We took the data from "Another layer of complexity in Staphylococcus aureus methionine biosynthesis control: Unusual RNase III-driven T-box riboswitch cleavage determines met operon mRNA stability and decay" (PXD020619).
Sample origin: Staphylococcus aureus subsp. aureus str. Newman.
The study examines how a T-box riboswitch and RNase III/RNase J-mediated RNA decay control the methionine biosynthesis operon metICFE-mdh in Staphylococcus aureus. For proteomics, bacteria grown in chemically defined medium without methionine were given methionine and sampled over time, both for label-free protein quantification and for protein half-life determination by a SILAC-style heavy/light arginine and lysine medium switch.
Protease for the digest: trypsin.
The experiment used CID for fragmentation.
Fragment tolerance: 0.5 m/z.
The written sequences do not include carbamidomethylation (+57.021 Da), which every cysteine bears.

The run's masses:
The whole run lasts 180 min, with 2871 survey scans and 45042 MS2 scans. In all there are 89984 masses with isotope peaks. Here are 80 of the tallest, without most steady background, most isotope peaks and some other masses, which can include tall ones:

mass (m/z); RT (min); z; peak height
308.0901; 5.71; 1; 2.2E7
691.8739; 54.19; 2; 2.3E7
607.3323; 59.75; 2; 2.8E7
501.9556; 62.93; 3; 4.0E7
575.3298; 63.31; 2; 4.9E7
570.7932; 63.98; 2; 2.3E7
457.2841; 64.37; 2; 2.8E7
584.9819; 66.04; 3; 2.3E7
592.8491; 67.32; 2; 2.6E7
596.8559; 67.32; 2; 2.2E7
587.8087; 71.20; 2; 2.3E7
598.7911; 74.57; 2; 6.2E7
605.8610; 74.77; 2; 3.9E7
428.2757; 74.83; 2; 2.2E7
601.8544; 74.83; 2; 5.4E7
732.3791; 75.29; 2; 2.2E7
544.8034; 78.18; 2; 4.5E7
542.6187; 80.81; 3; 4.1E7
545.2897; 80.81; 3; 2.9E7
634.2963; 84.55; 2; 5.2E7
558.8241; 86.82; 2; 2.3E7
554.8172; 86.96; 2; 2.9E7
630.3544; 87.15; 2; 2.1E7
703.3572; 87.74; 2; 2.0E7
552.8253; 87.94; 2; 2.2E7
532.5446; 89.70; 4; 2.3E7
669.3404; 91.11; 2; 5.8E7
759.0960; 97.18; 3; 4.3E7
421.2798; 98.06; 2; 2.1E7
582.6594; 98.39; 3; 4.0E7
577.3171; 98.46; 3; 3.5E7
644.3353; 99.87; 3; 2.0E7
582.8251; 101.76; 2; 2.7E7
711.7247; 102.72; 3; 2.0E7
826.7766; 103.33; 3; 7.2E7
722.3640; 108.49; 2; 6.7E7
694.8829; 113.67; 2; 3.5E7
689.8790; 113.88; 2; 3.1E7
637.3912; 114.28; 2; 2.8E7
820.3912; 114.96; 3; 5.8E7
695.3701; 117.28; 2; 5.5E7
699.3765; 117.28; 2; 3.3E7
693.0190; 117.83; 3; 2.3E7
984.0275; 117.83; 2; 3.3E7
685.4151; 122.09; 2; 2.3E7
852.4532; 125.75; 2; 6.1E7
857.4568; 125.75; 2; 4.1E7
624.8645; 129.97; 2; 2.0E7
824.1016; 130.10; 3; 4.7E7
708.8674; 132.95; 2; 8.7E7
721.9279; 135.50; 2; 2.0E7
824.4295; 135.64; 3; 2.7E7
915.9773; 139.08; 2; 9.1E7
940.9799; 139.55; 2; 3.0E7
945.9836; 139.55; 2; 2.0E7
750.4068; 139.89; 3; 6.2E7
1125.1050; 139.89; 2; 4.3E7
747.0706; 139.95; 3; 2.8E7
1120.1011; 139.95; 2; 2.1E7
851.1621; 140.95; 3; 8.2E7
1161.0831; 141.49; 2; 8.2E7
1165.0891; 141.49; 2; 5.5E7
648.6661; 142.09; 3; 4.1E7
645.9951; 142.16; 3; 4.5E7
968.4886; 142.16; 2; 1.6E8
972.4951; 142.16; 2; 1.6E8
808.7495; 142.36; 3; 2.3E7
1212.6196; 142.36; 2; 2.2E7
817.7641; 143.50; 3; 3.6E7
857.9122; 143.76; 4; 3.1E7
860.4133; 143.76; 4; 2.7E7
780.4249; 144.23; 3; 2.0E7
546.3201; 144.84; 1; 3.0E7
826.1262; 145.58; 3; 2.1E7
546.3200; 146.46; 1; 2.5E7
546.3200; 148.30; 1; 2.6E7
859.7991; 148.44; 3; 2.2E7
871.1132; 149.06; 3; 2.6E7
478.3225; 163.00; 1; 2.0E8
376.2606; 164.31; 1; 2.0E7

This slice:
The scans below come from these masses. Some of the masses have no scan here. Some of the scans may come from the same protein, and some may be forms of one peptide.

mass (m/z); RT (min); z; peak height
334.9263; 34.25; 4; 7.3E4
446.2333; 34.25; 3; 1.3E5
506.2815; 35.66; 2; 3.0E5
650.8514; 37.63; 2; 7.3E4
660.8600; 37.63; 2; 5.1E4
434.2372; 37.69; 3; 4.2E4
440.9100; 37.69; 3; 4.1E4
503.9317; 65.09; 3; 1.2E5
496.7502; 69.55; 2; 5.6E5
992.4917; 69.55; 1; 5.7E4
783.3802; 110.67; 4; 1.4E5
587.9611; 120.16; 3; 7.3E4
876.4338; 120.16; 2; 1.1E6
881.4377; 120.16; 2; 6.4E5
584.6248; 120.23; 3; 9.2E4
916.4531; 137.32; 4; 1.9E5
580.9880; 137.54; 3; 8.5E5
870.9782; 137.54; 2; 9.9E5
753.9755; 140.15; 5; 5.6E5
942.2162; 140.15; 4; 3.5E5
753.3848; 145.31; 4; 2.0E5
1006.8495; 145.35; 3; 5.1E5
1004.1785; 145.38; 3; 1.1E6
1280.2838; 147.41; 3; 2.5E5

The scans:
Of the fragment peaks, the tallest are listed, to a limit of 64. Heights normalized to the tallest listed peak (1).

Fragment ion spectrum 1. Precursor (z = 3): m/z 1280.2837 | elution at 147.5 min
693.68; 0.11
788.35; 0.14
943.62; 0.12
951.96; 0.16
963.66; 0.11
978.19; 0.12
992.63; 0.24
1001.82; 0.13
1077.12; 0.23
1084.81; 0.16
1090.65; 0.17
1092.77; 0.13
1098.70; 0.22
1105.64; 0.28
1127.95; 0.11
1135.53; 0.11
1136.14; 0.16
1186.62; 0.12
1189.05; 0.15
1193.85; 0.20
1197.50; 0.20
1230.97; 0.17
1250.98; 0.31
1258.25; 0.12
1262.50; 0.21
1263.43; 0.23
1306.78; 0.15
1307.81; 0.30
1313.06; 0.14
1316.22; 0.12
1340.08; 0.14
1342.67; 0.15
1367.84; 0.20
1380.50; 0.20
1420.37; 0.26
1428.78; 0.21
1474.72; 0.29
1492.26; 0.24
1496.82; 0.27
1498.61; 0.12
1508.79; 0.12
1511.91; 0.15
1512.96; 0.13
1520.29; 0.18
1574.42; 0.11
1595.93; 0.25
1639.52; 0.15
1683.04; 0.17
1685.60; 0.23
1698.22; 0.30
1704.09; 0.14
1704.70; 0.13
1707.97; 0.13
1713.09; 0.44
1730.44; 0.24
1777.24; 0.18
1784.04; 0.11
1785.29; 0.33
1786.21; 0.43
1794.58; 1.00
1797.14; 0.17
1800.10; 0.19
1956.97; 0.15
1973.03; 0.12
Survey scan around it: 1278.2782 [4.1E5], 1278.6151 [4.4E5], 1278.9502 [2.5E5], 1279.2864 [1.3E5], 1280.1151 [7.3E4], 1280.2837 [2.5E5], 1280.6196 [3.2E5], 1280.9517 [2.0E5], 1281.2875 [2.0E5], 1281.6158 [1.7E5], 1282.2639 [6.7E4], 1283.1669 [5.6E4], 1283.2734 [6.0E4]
First choice: MNPLAQSLNEQLQQSNATAFTMLSDLGQNMFYPK[Label:13C(6)15N(2)] (fairly high)
What each peak is: 1794.58: b32++, 1713.09: b31++, 1785.29: b32-H2O++, 1250.98: y22++, 1105.64: y9, 1595.93: b14, 992.63: y8, 1098.70: b10, 1367.84: b25++, 1800.10: y15, 1683.04: b15, 1639.52: b30++, 1704.09: b31-H2O++, 1186.62: y21++

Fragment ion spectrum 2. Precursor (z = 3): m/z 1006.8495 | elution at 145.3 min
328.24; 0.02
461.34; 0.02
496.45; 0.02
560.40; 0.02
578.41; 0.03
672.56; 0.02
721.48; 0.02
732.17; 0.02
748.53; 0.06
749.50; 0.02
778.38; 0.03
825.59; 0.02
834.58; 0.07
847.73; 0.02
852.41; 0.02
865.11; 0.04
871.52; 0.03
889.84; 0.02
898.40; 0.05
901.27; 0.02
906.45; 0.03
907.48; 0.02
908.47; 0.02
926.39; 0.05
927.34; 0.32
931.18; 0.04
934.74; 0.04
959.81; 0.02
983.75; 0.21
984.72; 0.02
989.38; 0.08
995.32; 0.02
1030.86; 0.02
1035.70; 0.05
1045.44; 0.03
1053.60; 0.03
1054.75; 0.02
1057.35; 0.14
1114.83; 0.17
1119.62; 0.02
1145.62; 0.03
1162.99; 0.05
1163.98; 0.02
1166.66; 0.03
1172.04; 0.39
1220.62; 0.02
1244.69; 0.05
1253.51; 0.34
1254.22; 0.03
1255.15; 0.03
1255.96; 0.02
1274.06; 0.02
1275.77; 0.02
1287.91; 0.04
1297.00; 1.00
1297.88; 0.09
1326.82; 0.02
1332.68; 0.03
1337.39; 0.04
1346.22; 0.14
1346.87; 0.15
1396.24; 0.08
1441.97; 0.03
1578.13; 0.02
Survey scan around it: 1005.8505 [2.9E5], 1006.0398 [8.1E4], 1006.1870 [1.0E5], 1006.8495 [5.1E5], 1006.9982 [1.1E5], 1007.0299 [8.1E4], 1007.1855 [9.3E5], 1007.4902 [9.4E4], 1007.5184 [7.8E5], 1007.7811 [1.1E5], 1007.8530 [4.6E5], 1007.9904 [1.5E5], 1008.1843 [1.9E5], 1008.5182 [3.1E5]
First choice: LDVVSYNDFLGQIIDQYTSVAVTGAHGK[Label:13C(6)15N(2)] (high)
What each peak is: 1297.00: y24++, 1172.04: y22++ or b21++, 1253.51: y23++, 927.34: y18++, 983.75: y19++ or b17-H2O++, 1114.83: y21++, 1346.22: y25++, 1057.35: y20++, 834.58: y16++, 748.53: y8, 1035.70: y11, 934.74: y10, 906.45: b8, 1166.66: b10, 1441.97: y14, 1053.60: b9, 578.41: y6, 847.73: y9, 496.45: b5-H2O, 1326.82: y13, 749.50: y8 isotope, 721.48: y14++, 560.40: y6-H2O, 328.24: b3, 907.48: b8 isotope

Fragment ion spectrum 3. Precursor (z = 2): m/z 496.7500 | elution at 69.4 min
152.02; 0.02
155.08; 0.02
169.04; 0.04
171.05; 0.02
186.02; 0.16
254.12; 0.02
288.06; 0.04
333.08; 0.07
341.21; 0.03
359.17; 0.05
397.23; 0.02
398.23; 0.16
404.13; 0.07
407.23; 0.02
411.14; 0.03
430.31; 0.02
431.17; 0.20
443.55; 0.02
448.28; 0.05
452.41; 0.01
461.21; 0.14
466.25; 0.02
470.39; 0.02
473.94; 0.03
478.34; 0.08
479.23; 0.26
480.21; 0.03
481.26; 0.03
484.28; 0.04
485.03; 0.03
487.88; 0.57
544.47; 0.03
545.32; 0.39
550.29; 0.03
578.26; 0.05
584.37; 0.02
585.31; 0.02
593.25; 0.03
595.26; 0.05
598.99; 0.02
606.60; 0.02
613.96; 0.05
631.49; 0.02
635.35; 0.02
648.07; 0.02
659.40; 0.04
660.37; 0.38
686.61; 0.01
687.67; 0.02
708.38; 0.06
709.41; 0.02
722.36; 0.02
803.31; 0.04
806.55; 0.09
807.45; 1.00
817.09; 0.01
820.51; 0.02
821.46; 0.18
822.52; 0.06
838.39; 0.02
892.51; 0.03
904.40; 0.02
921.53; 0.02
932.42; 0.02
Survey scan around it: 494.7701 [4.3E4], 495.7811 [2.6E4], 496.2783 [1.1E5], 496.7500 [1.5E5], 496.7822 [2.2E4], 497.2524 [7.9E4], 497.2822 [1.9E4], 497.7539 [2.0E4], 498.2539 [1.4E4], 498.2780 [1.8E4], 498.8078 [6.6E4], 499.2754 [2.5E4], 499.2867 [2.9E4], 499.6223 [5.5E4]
First choice: ANFDFGSVK[Label:13C(6)15N(2)] (high)
What each peak is: 807.45: y7, 487.88: parent-H2O++, 545.32: y5, 660.37: y6, 431.17: b4-NH3, 821.46: b8-NH3, 398.23: y4, 186.02: b2, 461.21: y8++, 333.08: b3, 822.52: b8-NH3 isotope, 578.26: b5-NH3, 448.28: b4, 595.26: b5, 169.04: b2-NH3, 341.21: y3, 254.12: y2, 838.39: b8

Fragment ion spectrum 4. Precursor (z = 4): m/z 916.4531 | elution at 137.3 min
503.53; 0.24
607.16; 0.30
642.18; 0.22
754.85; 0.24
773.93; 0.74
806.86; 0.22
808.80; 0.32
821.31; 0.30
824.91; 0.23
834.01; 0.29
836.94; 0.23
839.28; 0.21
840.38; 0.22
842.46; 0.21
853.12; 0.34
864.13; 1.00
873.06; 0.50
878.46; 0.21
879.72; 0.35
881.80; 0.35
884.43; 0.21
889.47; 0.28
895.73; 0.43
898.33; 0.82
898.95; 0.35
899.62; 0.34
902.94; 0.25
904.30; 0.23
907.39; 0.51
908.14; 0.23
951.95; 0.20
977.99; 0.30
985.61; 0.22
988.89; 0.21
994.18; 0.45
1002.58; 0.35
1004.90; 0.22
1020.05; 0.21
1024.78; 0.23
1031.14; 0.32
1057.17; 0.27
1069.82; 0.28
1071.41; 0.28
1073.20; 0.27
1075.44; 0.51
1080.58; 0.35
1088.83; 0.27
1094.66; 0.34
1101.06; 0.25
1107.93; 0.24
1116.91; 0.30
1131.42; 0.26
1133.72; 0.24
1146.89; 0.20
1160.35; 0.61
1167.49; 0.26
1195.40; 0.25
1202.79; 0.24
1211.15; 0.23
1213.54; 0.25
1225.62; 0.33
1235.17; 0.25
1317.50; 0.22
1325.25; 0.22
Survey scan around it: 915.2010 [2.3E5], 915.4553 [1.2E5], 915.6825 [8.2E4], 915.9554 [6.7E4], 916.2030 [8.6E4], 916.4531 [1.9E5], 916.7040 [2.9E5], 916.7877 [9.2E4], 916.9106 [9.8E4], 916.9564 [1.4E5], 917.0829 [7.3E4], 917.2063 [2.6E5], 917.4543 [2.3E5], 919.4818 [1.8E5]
First choice: FVQAFHSSSFTHENGIPVYLGMPMGIVFEVEGK[Label:13C(6)15N(2)] (fairly high)
What each peak is: 773.93: b21+++, 1160.35: b21++, 1075.44: b19++ or b29+++, 994.18: y18++, 895.73: b16++, 1225.62: b22++, 808.80: y22+++, 1131.42: b20++, 1213.54: y11, 904.30: b8, 985.61: y9

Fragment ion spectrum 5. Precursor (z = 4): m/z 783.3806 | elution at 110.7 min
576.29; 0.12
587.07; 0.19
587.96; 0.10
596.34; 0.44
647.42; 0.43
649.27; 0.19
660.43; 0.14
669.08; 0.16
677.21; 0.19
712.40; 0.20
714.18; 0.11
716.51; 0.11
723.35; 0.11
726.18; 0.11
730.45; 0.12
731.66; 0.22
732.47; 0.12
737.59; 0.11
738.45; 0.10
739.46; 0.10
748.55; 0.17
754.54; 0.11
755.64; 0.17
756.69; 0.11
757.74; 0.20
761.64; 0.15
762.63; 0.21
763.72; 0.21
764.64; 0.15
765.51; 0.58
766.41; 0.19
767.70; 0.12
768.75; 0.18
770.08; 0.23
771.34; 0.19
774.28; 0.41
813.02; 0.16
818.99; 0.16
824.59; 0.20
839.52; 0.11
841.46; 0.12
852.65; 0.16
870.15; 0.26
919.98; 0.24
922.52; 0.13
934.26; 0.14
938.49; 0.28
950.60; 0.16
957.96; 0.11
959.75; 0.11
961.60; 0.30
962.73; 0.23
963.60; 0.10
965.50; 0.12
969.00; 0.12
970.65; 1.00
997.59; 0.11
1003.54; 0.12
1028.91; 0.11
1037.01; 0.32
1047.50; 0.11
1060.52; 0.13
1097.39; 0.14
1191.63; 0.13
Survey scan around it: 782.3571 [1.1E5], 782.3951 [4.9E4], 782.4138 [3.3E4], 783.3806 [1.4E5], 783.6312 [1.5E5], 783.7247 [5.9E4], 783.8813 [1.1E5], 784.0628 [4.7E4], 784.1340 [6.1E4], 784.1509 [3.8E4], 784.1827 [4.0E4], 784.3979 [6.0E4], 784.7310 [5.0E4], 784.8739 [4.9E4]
First choice: SSHIQIFDTTLR[Label:13C(6)15N(4)]DGEQTPGVNFTFDER[Label:13C(6)15N(4)] (fairly high)
What each peak is: 970.65: b17++, 596.34: y10++, 961.60: b17-H2O++, 938.49: y7, 919.98: b16++, 677.21: y5, 1191.63: y10, 576.29: y4, 1047.50: b19++

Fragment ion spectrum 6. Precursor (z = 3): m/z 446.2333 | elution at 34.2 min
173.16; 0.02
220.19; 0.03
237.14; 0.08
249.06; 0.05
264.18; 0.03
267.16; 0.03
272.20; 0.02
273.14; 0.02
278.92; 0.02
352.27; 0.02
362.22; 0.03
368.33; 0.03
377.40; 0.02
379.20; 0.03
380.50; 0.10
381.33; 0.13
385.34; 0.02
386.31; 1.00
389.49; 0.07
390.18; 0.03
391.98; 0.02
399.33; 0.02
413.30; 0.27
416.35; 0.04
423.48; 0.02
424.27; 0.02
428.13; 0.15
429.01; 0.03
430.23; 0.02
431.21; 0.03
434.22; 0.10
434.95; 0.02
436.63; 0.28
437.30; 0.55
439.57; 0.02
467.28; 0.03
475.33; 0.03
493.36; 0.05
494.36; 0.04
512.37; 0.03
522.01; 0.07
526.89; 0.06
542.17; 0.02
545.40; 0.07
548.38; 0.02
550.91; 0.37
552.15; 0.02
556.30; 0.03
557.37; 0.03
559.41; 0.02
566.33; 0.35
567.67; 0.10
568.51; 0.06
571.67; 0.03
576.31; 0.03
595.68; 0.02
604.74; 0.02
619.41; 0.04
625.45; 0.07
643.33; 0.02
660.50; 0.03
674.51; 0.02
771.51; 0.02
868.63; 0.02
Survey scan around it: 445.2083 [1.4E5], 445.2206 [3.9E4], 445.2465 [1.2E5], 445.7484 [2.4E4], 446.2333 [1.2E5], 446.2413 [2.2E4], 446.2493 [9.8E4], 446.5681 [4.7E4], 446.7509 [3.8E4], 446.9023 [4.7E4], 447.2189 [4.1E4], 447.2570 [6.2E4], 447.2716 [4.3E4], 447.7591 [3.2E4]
First choice: VHDVDPEELRK (high)
What each peak is: 386.31: y6++, 550.91: y9++, 566.33: b5, 413.30: y10+++, 434.22: b4-NH3, 237.14: b2, 545.40: y4, 493.36: y8++, 619.41: y10++, 416.35: y3, 352.27: b3, 771.51: y6, 674.51: y5

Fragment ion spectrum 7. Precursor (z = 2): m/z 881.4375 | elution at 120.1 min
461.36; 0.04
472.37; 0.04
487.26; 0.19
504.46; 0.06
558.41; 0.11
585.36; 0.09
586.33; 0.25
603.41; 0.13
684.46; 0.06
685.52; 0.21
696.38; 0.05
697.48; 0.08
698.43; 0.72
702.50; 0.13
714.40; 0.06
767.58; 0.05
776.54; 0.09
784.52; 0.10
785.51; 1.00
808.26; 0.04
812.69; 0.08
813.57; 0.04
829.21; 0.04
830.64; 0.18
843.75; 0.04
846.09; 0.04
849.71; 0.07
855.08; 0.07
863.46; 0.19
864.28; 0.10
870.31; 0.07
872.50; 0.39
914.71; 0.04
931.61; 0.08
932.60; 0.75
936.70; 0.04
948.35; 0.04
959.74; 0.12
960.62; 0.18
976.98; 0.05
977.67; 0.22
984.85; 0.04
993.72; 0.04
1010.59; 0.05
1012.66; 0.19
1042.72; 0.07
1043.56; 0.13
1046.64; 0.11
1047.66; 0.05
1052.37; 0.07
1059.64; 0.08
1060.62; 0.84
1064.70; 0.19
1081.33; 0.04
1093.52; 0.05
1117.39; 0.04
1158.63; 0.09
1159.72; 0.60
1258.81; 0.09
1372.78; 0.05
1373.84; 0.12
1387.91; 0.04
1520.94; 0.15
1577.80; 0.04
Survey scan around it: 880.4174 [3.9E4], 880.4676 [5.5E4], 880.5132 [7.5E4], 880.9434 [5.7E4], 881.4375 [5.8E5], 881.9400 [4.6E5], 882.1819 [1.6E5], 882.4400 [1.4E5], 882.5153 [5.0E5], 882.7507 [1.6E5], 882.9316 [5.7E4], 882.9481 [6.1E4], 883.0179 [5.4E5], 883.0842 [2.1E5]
First choice: QLFDVVQFSPEDATR[Label:13C(6)15N(4)] (high)
What each peak is: 785.51: y7, 1060.62: y9, 932.60: y8, 698.43: y6, 1159.72: y10, 872.50: parent-H2O++, 586.33: b5-NH3, 977.67: b8, 685.52: b6-NH3, 487.26: b4-NH3, 1064.70: b9, 830.64: b7, 960.62: b8-NH3, 1520.94: y13, 603.41: b5, 702.50: b6, 1043.56: y9-NH3, 959.74: b8-H2O, 1373.84: y12, 1046.64: b9-H2O, 585.36: b5-H2O, 1258.81: y11, 812.69: b7-H2O, 1042.72: y9-H2O, 684.46: b6-H2O, 504.46: b4, 767.58: y7-H2O, 472.37: y4, 1577.80: b14, 914.71: y8-H2O, 1387.91: b12-H2O

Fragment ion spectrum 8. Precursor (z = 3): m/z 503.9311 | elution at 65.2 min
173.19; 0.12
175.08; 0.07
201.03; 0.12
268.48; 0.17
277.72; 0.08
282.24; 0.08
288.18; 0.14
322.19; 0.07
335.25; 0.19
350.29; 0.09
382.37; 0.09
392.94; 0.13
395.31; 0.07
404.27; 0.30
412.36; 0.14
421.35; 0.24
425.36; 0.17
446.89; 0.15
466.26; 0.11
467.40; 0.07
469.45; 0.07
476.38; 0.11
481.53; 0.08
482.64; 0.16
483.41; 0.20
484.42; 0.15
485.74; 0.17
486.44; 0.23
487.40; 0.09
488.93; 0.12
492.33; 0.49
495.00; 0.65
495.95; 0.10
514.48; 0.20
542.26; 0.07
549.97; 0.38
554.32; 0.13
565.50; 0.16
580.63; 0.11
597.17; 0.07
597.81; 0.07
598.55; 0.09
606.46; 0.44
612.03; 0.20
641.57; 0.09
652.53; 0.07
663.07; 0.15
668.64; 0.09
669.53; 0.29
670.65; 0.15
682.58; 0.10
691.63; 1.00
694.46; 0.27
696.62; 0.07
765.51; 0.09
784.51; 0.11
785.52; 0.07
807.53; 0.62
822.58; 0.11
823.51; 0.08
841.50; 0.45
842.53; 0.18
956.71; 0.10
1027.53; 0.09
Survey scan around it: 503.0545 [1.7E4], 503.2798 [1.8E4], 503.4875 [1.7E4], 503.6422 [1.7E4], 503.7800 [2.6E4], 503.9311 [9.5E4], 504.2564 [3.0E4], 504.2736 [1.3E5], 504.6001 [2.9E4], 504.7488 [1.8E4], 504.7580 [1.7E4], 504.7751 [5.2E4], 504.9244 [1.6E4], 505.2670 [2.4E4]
First choice: KGIIAWGDDEHLR (high)
What each peak is: 691.63: y12++, 841.50: y7, 606.46: y10++, 549.97: y9++, 669.53: b6, 421.35: b8++ or y7++, 483.41: b5, 612.03: b11++, 514.48: y8++, 335.25: b6++ or y5++, 842.53: y7 isotope, 425.36: y3, 670.65: b6 isotope, 663.07: y11++, 412.36: b4, 288.18: y2, 392.94: y6++, 554.32: y4, 784.51: y6, 956.71: b9, 668.64: b12++, 1027.53: y8, 282.24: b3-NH3, 277.72: y4++, 785.52: y6 isotope, 175.08: y1, 395.31: b4-NH3

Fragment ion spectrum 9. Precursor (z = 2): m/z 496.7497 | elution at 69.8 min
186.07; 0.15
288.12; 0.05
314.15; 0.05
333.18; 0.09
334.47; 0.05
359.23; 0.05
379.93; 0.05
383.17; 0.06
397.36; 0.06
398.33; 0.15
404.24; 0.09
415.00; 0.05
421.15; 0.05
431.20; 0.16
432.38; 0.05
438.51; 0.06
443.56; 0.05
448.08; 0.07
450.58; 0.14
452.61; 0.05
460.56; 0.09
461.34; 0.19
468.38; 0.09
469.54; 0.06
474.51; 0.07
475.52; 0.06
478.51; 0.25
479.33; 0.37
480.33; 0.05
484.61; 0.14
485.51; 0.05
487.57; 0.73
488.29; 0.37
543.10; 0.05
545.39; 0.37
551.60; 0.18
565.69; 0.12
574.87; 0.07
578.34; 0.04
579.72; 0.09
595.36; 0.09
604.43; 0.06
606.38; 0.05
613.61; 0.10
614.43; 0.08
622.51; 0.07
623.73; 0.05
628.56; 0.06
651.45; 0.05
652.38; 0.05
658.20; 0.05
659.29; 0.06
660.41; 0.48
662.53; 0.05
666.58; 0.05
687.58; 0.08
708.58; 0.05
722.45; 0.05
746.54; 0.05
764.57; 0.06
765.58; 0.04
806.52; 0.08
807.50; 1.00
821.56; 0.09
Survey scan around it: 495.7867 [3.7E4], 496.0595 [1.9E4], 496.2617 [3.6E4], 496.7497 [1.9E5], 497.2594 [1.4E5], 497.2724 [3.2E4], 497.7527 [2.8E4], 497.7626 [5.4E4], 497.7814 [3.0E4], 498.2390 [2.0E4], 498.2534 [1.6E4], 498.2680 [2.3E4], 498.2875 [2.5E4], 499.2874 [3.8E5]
Same precursor as scan 3 and at about the same time. Shared peaks include that scan's b2, b3, b5, y4, y5, y6, y7 and y8++.
First choice: ANFDFGSVK[Label:13C(6)15N(2)] (high)
What each peak is: 807.50: y7, 487.57: parent-H2O++, 660.41: y6, 545.39: y5, 461.34: y8++, 431.20: b4-NH3, 398.33: y4, 186.07: b2, 333.18: b3, 595.36: b5, 404.24: y7++, 652.38: b6, 432.38: b4-NH3 isotope, 578.34: b5-NH3

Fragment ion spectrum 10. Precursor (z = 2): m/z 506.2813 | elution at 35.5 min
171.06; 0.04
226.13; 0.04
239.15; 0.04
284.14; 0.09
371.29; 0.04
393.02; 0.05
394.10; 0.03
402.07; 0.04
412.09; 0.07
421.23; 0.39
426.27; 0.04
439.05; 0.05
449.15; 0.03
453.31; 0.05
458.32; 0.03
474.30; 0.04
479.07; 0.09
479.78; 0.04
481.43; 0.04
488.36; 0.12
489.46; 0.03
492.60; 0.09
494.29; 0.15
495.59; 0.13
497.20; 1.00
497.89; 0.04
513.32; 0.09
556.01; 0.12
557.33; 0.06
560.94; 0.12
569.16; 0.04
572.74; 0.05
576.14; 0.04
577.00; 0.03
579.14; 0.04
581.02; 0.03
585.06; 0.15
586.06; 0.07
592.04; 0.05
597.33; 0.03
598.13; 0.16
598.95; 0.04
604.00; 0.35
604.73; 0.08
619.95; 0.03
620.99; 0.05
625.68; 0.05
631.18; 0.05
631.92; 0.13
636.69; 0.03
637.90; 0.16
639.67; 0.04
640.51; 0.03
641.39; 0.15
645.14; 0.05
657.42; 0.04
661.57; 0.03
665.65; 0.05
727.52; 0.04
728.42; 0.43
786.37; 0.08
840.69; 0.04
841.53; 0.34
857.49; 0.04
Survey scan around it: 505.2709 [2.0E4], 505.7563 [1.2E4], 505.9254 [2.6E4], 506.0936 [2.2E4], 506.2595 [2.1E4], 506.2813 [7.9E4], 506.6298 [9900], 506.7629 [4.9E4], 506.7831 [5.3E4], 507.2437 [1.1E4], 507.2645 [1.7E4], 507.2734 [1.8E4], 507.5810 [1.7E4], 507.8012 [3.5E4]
First choice: GILSQSAEAK[Label:13C(6)15N(2)] (high)
What each peak is: 497.20: parent-H2O++, 728.42: y7, 421.23: y8++, 841.53: y8, 641.39: y6, 284.14: b3, 513.32: y5, 786.37: b8, 171.06: b2, 226.13: y2, 371.29: b4, 857.49: b9, 426.27: y4, 657.42: b7

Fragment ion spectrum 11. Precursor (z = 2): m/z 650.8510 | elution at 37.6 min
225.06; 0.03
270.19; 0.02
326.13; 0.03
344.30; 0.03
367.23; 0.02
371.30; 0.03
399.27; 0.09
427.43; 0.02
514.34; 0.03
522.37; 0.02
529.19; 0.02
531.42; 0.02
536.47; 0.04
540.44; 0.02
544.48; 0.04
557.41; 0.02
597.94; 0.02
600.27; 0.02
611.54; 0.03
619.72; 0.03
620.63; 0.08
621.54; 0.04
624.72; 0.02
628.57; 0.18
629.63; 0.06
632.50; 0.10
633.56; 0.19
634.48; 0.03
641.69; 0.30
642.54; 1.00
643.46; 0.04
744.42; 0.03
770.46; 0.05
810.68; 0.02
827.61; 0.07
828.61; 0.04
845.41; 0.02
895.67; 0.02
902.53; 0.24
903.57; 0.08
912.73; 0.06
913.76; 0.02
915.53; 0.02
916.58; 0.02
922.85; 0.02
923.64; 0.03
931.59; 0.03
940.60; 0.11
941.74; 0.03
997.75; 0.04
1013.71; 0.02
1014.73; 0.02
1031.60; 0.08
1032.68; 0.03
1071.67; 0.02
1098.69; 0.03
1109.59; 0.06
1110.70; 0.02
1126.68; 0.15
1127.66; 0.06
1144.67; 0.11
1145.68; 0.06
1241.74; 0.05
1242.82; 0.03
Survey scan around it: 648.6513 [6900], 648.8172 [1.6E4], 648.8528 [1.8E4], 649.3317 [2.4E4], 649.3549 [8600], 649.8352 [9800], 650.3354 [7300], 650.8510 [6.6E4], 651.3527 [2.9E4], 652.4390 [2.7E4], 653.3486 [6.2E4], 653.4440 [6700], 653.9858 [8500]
First choice: RIEGTVNGIGER (high)
What each peak is: 641.69: parent-H2O++, 902.53: y9, 1126.68: b11, 940.60: b9, 1144.67: y11, 399.27: b3, 1031.60: y10, 903.57: y9 isotope, 1109.59: b11-NH3, 1145.68: y11 isotope, 770.46: b7, 997.75: b10, 344.30: y3-NH3, 744.42: y7, 923.64: b9-NH3, 371.30: a3, 1032.68: y10 isotope, 514.34: y5-NH3, 941.74: b9 isotope, 1098.69: a11, 531.42: y5, 1110.70: b11-NH3 isotope, 270.19: b2, 557.41: b5

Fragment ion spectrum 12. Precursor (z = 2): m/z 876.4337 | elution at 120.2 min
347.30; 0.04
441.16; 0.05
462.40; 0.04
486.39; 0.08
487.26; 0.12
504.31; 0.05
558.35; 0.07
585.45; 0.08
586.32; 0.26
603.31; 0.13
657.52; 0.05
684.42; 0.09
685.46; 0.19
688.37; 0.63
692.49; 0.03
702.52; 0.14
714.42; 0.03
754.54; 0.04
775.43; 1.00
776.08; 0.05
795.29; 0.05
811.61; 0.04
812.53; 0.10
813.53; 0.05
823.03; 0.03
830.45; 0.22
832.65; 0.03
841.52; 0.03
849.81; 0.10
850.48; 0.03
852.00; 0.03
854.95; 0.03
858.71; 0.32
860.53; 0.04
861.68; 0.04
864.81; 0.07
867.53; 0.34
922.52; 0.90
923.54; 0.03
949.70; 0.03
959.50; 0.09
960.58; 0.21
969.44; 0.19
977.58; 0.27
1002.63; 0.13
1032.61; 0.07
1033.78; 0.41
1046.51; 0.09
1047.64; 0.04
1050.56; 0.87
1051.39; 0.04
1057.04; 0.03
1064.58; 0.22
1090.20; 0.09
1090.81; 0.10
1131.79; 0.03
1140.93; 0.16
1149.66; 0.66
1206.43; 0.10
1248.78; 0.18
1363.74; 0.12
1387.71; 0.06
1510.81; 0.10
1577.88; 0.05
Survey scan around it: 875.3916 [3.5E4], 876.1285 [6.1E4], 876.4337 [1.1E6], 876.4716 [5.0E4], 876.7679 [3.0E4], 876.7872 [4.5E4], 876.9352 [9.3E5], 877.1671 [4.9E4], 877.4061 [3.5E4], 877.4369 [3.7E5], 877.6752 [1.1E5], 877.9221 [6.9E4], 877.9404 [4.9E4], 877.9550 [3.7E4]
Against scan 7, the neutral mass is about 10.01 Da lighter. The peaks in common include that scan's b4, b5, b6, b7, b8, b9 and b14. Moved by the same mass: that scan's y4 to 462.40, y6 to 688.37, y7 to 775.43, y8 to 922.52, y9 to 1050.56.
First choice: QLFDVVQFSPEDATR (high)
What each peak is: 775.43: y7, 922.52: y8, 1050.56: y9, 1149.66: y10, 688.37: y6, 867.53: parent-H2O++, 977.58: b8, 586.32: b5-NH3, 830.45: b7, 1064.58: b9, 960.58: b8-NH3, 685.46: b6-NH3, 1248.78: y11, 702.52: b6, 603.31: b5, 1363.74: y12, 487.26: b4-NH3, 812.53: b7-H2O or y14++, 1510.81: y13, 959.50: b8-H2O, 684.42: b6-H2O, 1046.51: b9-H2O, 486.39: b4-H2O, 585.45: b5-H2O, 1032.61: y9-H2O, 1387.71: b12-H2O, 1577.88: b14, 504.31: b4, 462.40: y4, 1051.39: y9 isotope, 347.30: y3, 923.54: y8 isotope

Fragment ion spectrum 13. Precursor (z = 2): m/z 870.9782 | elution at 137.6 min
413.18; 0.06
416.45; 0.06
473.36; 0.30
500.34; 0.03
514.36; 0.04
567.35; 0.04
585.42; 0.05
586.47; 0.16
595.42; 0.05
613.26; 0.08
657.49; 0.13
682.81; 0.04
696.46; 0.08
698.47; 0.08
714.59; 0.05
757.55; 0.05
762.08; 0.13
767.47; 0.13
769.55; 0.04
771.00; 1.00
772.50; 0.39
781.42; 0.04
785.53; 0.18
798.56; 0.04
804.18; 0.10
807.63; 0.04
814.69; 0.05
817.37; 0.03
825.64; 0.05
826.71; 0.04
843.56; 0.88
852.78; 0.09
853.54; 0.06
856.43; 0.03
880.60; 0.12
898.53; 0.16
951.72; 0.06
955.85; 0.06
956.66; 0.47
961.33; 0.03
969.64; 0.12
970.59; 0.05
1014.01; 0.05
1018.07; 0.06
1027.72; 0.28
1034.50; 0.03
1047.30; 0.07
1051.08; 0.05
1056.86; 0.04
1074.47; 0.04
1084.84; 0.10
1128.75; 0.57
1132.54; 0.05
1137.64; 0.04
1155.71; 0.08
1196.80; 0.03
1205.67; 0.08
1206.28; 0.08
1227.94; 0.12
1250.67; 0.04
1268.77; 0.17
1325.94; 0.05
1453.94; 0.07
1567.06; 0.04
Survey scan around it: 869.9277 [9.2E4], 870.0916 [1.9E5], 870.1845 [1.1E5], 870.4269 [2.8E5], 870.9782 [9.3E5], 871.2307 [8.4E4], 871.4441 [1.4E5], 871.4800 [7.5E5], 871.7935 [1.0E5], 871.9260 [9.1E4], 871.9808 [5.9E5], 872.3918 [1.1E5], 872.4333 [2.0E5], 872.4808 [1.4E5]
First choice: LSPSEVTAIADALGQLR (high)
What each peak is: 771.00: y15++, 843.56: y8, 1128.75: y11, 956.66: y9, 772.50: y7, 473.36: y4, 1027.72: y10, 785.53: b8, 1268.77: b13, 898.53: b9, 586.47: y5, 762.08: y15-H2O++, 767.47: b8-H2O, 657.49: y6, 880.60: b9-H2O, 1227.94: y12, 969.64: b10, 1084.84: b11, 1155.71: b12, 613.26: b6, 696.46: b7-H2O, 1453.94: b15, 416.45: y3, 951.72: b10-H2O, 714.59: b7, 1325.94: b14, 814.69: y16++, 585.42: a6, 595.42: b6-H2O, 970.59: b10 isotope, 825.64: y8-H2O, 757.55: a8, 1567.06: b16, 1137.64: b12-H2O, 514.36: b5, 1250.67: b13-H2O

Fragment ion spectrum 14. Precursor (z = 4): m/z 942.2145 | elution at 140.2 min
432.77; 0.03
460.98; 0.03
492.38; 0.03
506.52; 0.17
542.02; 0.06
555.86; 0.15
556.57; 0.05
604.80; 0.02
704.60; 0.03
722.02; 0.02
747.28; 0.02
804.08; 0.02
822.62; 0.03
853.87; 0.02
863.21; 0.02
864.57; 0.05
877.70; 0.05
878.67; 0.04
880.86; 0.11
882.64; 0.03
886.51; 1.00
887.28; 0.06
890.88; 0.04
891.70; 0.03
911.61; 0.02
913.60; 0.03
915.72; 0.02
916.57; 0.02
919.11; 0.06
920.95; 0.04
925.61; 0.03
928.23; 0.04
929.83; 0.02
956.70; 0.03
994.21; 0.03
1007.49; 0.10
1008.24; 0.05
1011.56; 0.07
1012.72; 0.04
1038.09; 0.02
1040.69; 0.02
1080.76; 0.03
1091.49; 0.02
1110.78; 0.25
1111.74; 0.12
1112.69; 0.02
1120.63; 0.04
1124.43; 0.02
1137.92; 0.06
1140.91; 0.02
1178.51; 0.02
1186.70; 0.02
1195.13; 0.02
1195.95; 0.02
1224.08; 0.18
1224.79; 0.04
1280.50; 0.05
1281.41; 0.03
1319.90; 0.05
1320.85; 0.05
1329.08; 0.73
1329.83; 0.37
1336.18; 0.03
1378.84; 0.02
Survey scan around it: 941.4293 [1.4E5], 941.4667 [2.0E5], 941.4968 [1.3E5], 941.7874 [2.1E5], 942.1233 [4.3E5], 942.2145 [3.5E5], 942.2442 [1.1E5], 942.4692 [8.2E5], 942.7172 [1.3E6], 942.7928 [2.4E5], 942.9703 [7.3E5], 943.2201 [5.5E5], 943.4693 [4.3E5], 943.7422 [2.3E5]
First choice: RHPVDVCFVPIGDNFTMGIDDASYAINEFIKPK (fairly high)
What each peak is: 886.51: y24+++, 1329.08: y24++, 1110.78: b9, 1224.08: y22++, 506.52: b8++, 555.86: b9++, 1111.74: b9 isotope, 1007.49: y18++, 1011.56: b8, 1137.92: y20++, 1280.50: y23++, 1320.85: b11, 864.57: b7, 1012.72: b8 isotope, 928.23: b16++, 956.70: y17++, 704.60: b6, 1080.76: y19++

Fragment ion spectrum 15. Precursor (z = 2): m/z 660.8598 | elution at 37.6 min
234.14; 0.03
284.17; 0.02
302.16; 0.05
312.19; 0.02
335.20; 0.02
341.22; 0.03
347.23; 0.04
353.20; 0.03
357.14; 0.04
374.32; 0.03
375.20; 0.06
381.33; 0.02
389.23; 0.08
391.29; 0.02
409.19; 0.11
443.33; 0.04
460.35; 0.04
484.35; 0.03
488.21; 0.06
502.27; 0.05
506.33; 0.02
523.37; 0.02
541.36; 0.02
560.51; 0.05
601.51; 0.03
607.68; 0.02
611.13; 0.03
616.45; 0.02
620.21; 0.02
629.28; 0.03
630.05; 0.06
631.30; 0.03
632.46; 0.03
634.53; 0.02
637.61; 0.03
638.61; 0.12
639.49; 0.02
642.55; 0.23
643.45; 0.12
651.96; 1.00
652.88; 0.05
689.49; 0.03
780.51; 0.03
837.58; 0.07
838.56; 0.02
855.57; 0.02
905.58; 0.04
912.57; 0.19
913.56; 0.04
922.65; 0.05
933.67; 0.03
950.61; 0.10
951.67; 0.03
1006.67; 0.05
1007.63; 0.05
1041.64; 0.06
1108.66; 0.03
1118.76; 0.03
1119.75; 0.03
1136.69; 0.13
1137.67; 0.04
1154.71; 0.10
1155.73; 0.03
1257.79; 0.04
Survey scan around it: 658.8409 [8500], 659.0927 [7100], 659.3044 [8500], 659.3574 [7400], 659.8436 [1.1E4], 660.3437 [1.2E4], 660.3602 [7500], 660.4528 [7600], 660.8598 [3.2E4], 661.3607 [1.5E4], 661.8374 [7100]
First choice: R[Label:13C(6)15N(4)]IEGTVNGIGER[Label:13C(6)15N(4)] (high)
What each peak is: 651.96: parent-H2O++, 912.57: y9, 1136.69: b11, 409.19: b3, 1154.71: y11, 950.61: b9, 1041.64: y10, 1007.63: b10, 922.65: a9, 913.56: y9 isotope, 780.51: b7, 484.35: y4, 933.67: b9-NH3, 1108.66: a11, 1118.76: b11-H2O, 353.20: y3-H2O, 1155.73: y11 isotope, 951.67: b9 isotope, 381.33: a3, 523.37: y5-H2O, 855.57: y8, 391.29: b3-H2O, 541.36: y5

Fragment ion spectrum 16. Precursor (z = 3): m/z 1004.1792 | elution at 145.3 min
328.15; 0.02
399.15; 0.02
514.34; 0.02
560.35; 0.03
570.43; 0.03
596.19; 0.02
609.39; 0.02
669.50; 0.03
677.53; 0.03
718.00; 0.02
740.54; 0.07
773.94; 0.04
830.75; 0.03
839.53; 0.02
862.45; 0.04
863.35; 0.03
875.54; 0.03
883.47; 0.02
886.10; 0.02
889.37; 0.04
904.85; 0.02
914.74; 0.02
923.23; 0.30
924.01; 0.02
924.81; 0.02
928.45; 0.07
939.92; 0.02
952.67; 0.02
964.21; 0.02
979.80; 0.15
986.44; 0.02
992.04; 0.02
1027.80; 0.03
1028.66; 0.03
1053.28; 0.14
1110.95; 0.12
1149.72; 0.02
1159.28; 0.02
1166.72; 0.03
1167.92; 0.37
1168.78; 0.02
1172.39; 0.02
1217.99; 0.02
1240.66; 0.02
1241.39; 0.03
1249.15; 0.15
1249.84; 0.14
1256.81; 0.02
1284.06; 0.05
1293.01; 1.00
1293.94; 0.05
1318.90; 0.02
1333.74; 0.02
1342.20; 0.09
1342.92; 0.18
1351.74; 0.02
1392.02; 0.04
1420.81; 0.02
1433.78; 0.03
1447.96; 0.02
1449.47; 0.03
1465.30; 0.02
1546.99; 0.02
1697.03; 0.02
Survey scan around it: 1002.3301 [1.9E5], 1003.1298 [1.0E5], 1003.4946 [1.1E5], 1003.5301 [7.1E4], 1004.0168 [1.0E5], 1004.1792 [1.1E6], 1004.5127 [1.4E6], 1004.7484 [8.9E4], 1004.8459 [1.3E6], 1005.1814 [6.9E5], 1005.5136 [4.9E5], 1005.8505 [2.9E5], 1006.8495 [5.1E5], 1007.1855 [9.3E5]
Against scan 2, the neutral mass is about 8.01 Da lighter. Shared peaks include that scan's b10. Moved by the same mass: that scan's y6 to 570.43, y8 to 740.54, y11 to 1027.80, y13 to 1318.90, y14 to 1433.78.
First choice: LDVVSYNDFLGQIIDQYTSVAVTGAHGK (high)
What each peak is: 1293.01: y24++, 1167.92: y22++, 923.23: y18++, 1249.15: y23++, 979.80: y19++, 1053.28: y20++, 1110.95: y21++, 1342.20: y25++, 740.54: y8, 928.45: y26+++, 773.94: y15++, 1392.02: y26++, 862.45: y24+++, 1433.78: y14, 1449.47: y27++, 669.50: y7, 570.43: y6, 1166.72: b10, 677.53: b6, 830.75: y16++, 1027.80: y11, 1318.90: y13, 1546.99: y15, 1351.74: b12

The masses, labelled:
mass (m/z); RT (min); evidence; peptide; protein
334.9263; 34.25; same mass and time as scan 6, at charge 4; VHDVDPEELRK; Aspartate transaminase (A0A0H3K9C1)
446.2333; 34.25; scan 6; VHDVDPEELRK; Aspartate transaminase (A0A0H3K9C1)
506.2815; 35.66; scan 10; GILSQSAEAK[Label:13C(6)15N(2)]; Aspartate transaminase (A0A0H3K9C1)
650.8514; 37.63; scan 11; RIEGTVNGIGER; leuA
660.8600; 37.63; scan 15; R[Label:13C(6)15N(4)]IEGTVNGIGER[Label:13C(6)15N(4)]; leuA
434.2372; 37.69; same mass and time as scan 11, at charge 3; RIEGTVNGIGER; leuA
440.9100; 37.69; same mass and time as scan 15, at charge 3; R[Label:13C(6)15N(4)]IEGTVNGIGER[Label:13C(6)15N(4)]; leuA
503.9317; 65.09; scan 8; KGIIAWGDDEHLR; murC
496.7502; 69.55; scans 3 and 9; ANFDFGSVK[Label:13C(6)15N(2)]; NWMN_1601
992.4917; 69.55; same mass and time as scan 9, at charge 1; ANFDFGSVK[Label:13C(6)15N(2)]; NWMN_1601
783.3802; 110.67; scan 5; SSHIQIFDTTLR[Label:13C(6)15N(4)]DGEQTPGVNFTFDER[Label:13C(6)15N(4)]; leuA
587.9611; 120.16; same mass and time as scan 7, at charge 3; QLFDVVQFSPEDATR[Label:13C(6)15N(4)]; leuA
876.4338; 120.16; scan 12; QLFDVVQFSPEDATR; leuA
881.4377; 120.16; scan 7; QLFDVVQFSPEDATR[Label:13C(6)15N(4)]; leuA
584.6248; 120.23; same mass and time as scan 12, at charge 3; QLFDVVQFSPEDATR; leuA
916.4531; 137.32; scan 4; FVQAFHSSSFTHENGIPVYLGMPMGIVFEVEGK[Label:13C(6)15N(2)]; NWMN_1601
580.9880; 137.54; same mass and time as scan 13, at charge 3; LSPSEVTAIADALGQLR; SAV1880
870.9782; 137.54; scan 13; LSPSEVTAIADALGQLR; SAV1880
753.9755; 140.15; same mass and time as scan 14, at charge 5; RHPVDVCFVPIGDNFTMGIDDASYAINEFIKPK; NWMN_1601
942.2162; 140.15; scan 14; RHPVDVCFVPIGDNFTMGIDDASYAINEFIKPK; NWMN_1601
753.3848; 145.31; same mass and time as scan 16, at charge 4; LDVVSYNDFLGQIIDQYTSVAVTGAHGK; murC
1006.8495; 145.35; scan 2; LDVVSYNDFLGQIIDQYTSVAVTGAHGK[Label:13C(6)15N(2)]; murC
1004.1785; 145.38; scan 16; LDVVSYNDFLGQIIDQYTSVAVTGAHGK; murC
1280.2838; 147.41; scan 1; MNPLAQSLNEQLQQSNATAFTMLSDLGQNMFYPK[Label:13C(6)15N(2)]; Aspartate transaminase (A0A0H3K9C1)

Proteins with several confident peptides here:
- Scans 1, 6 and 10: 3 peptides of Aspartate transaminase (NWMN_1871, A0A0H3K9C1). These scans cover residues 1-44 and 373-383 of its 428 residues.
- Scans 2, 8 and 16: 2 peptides of UDP-N-acetylmuramate--L-alanine ligase (murC, A6QHS3). These scans cover residues 85-112 and 198-210 of its 437 residues.
- Scans 3, 4, 9 and 14: 3 peptides of UPF0173 metal-dependent hydrolase NWMN_1601 (NWMN_1601, A6QHP1). These scans cover residues 96-137 and 157-189 of its 229 residues.
- Scans 5, 7, 11, 12 and 15: 3 peptides of 2-isopropylmalate synthase (leuA, A6QIQ3). These scans cover residues 2-28, 131-145 and 224-235 of its 509 residues.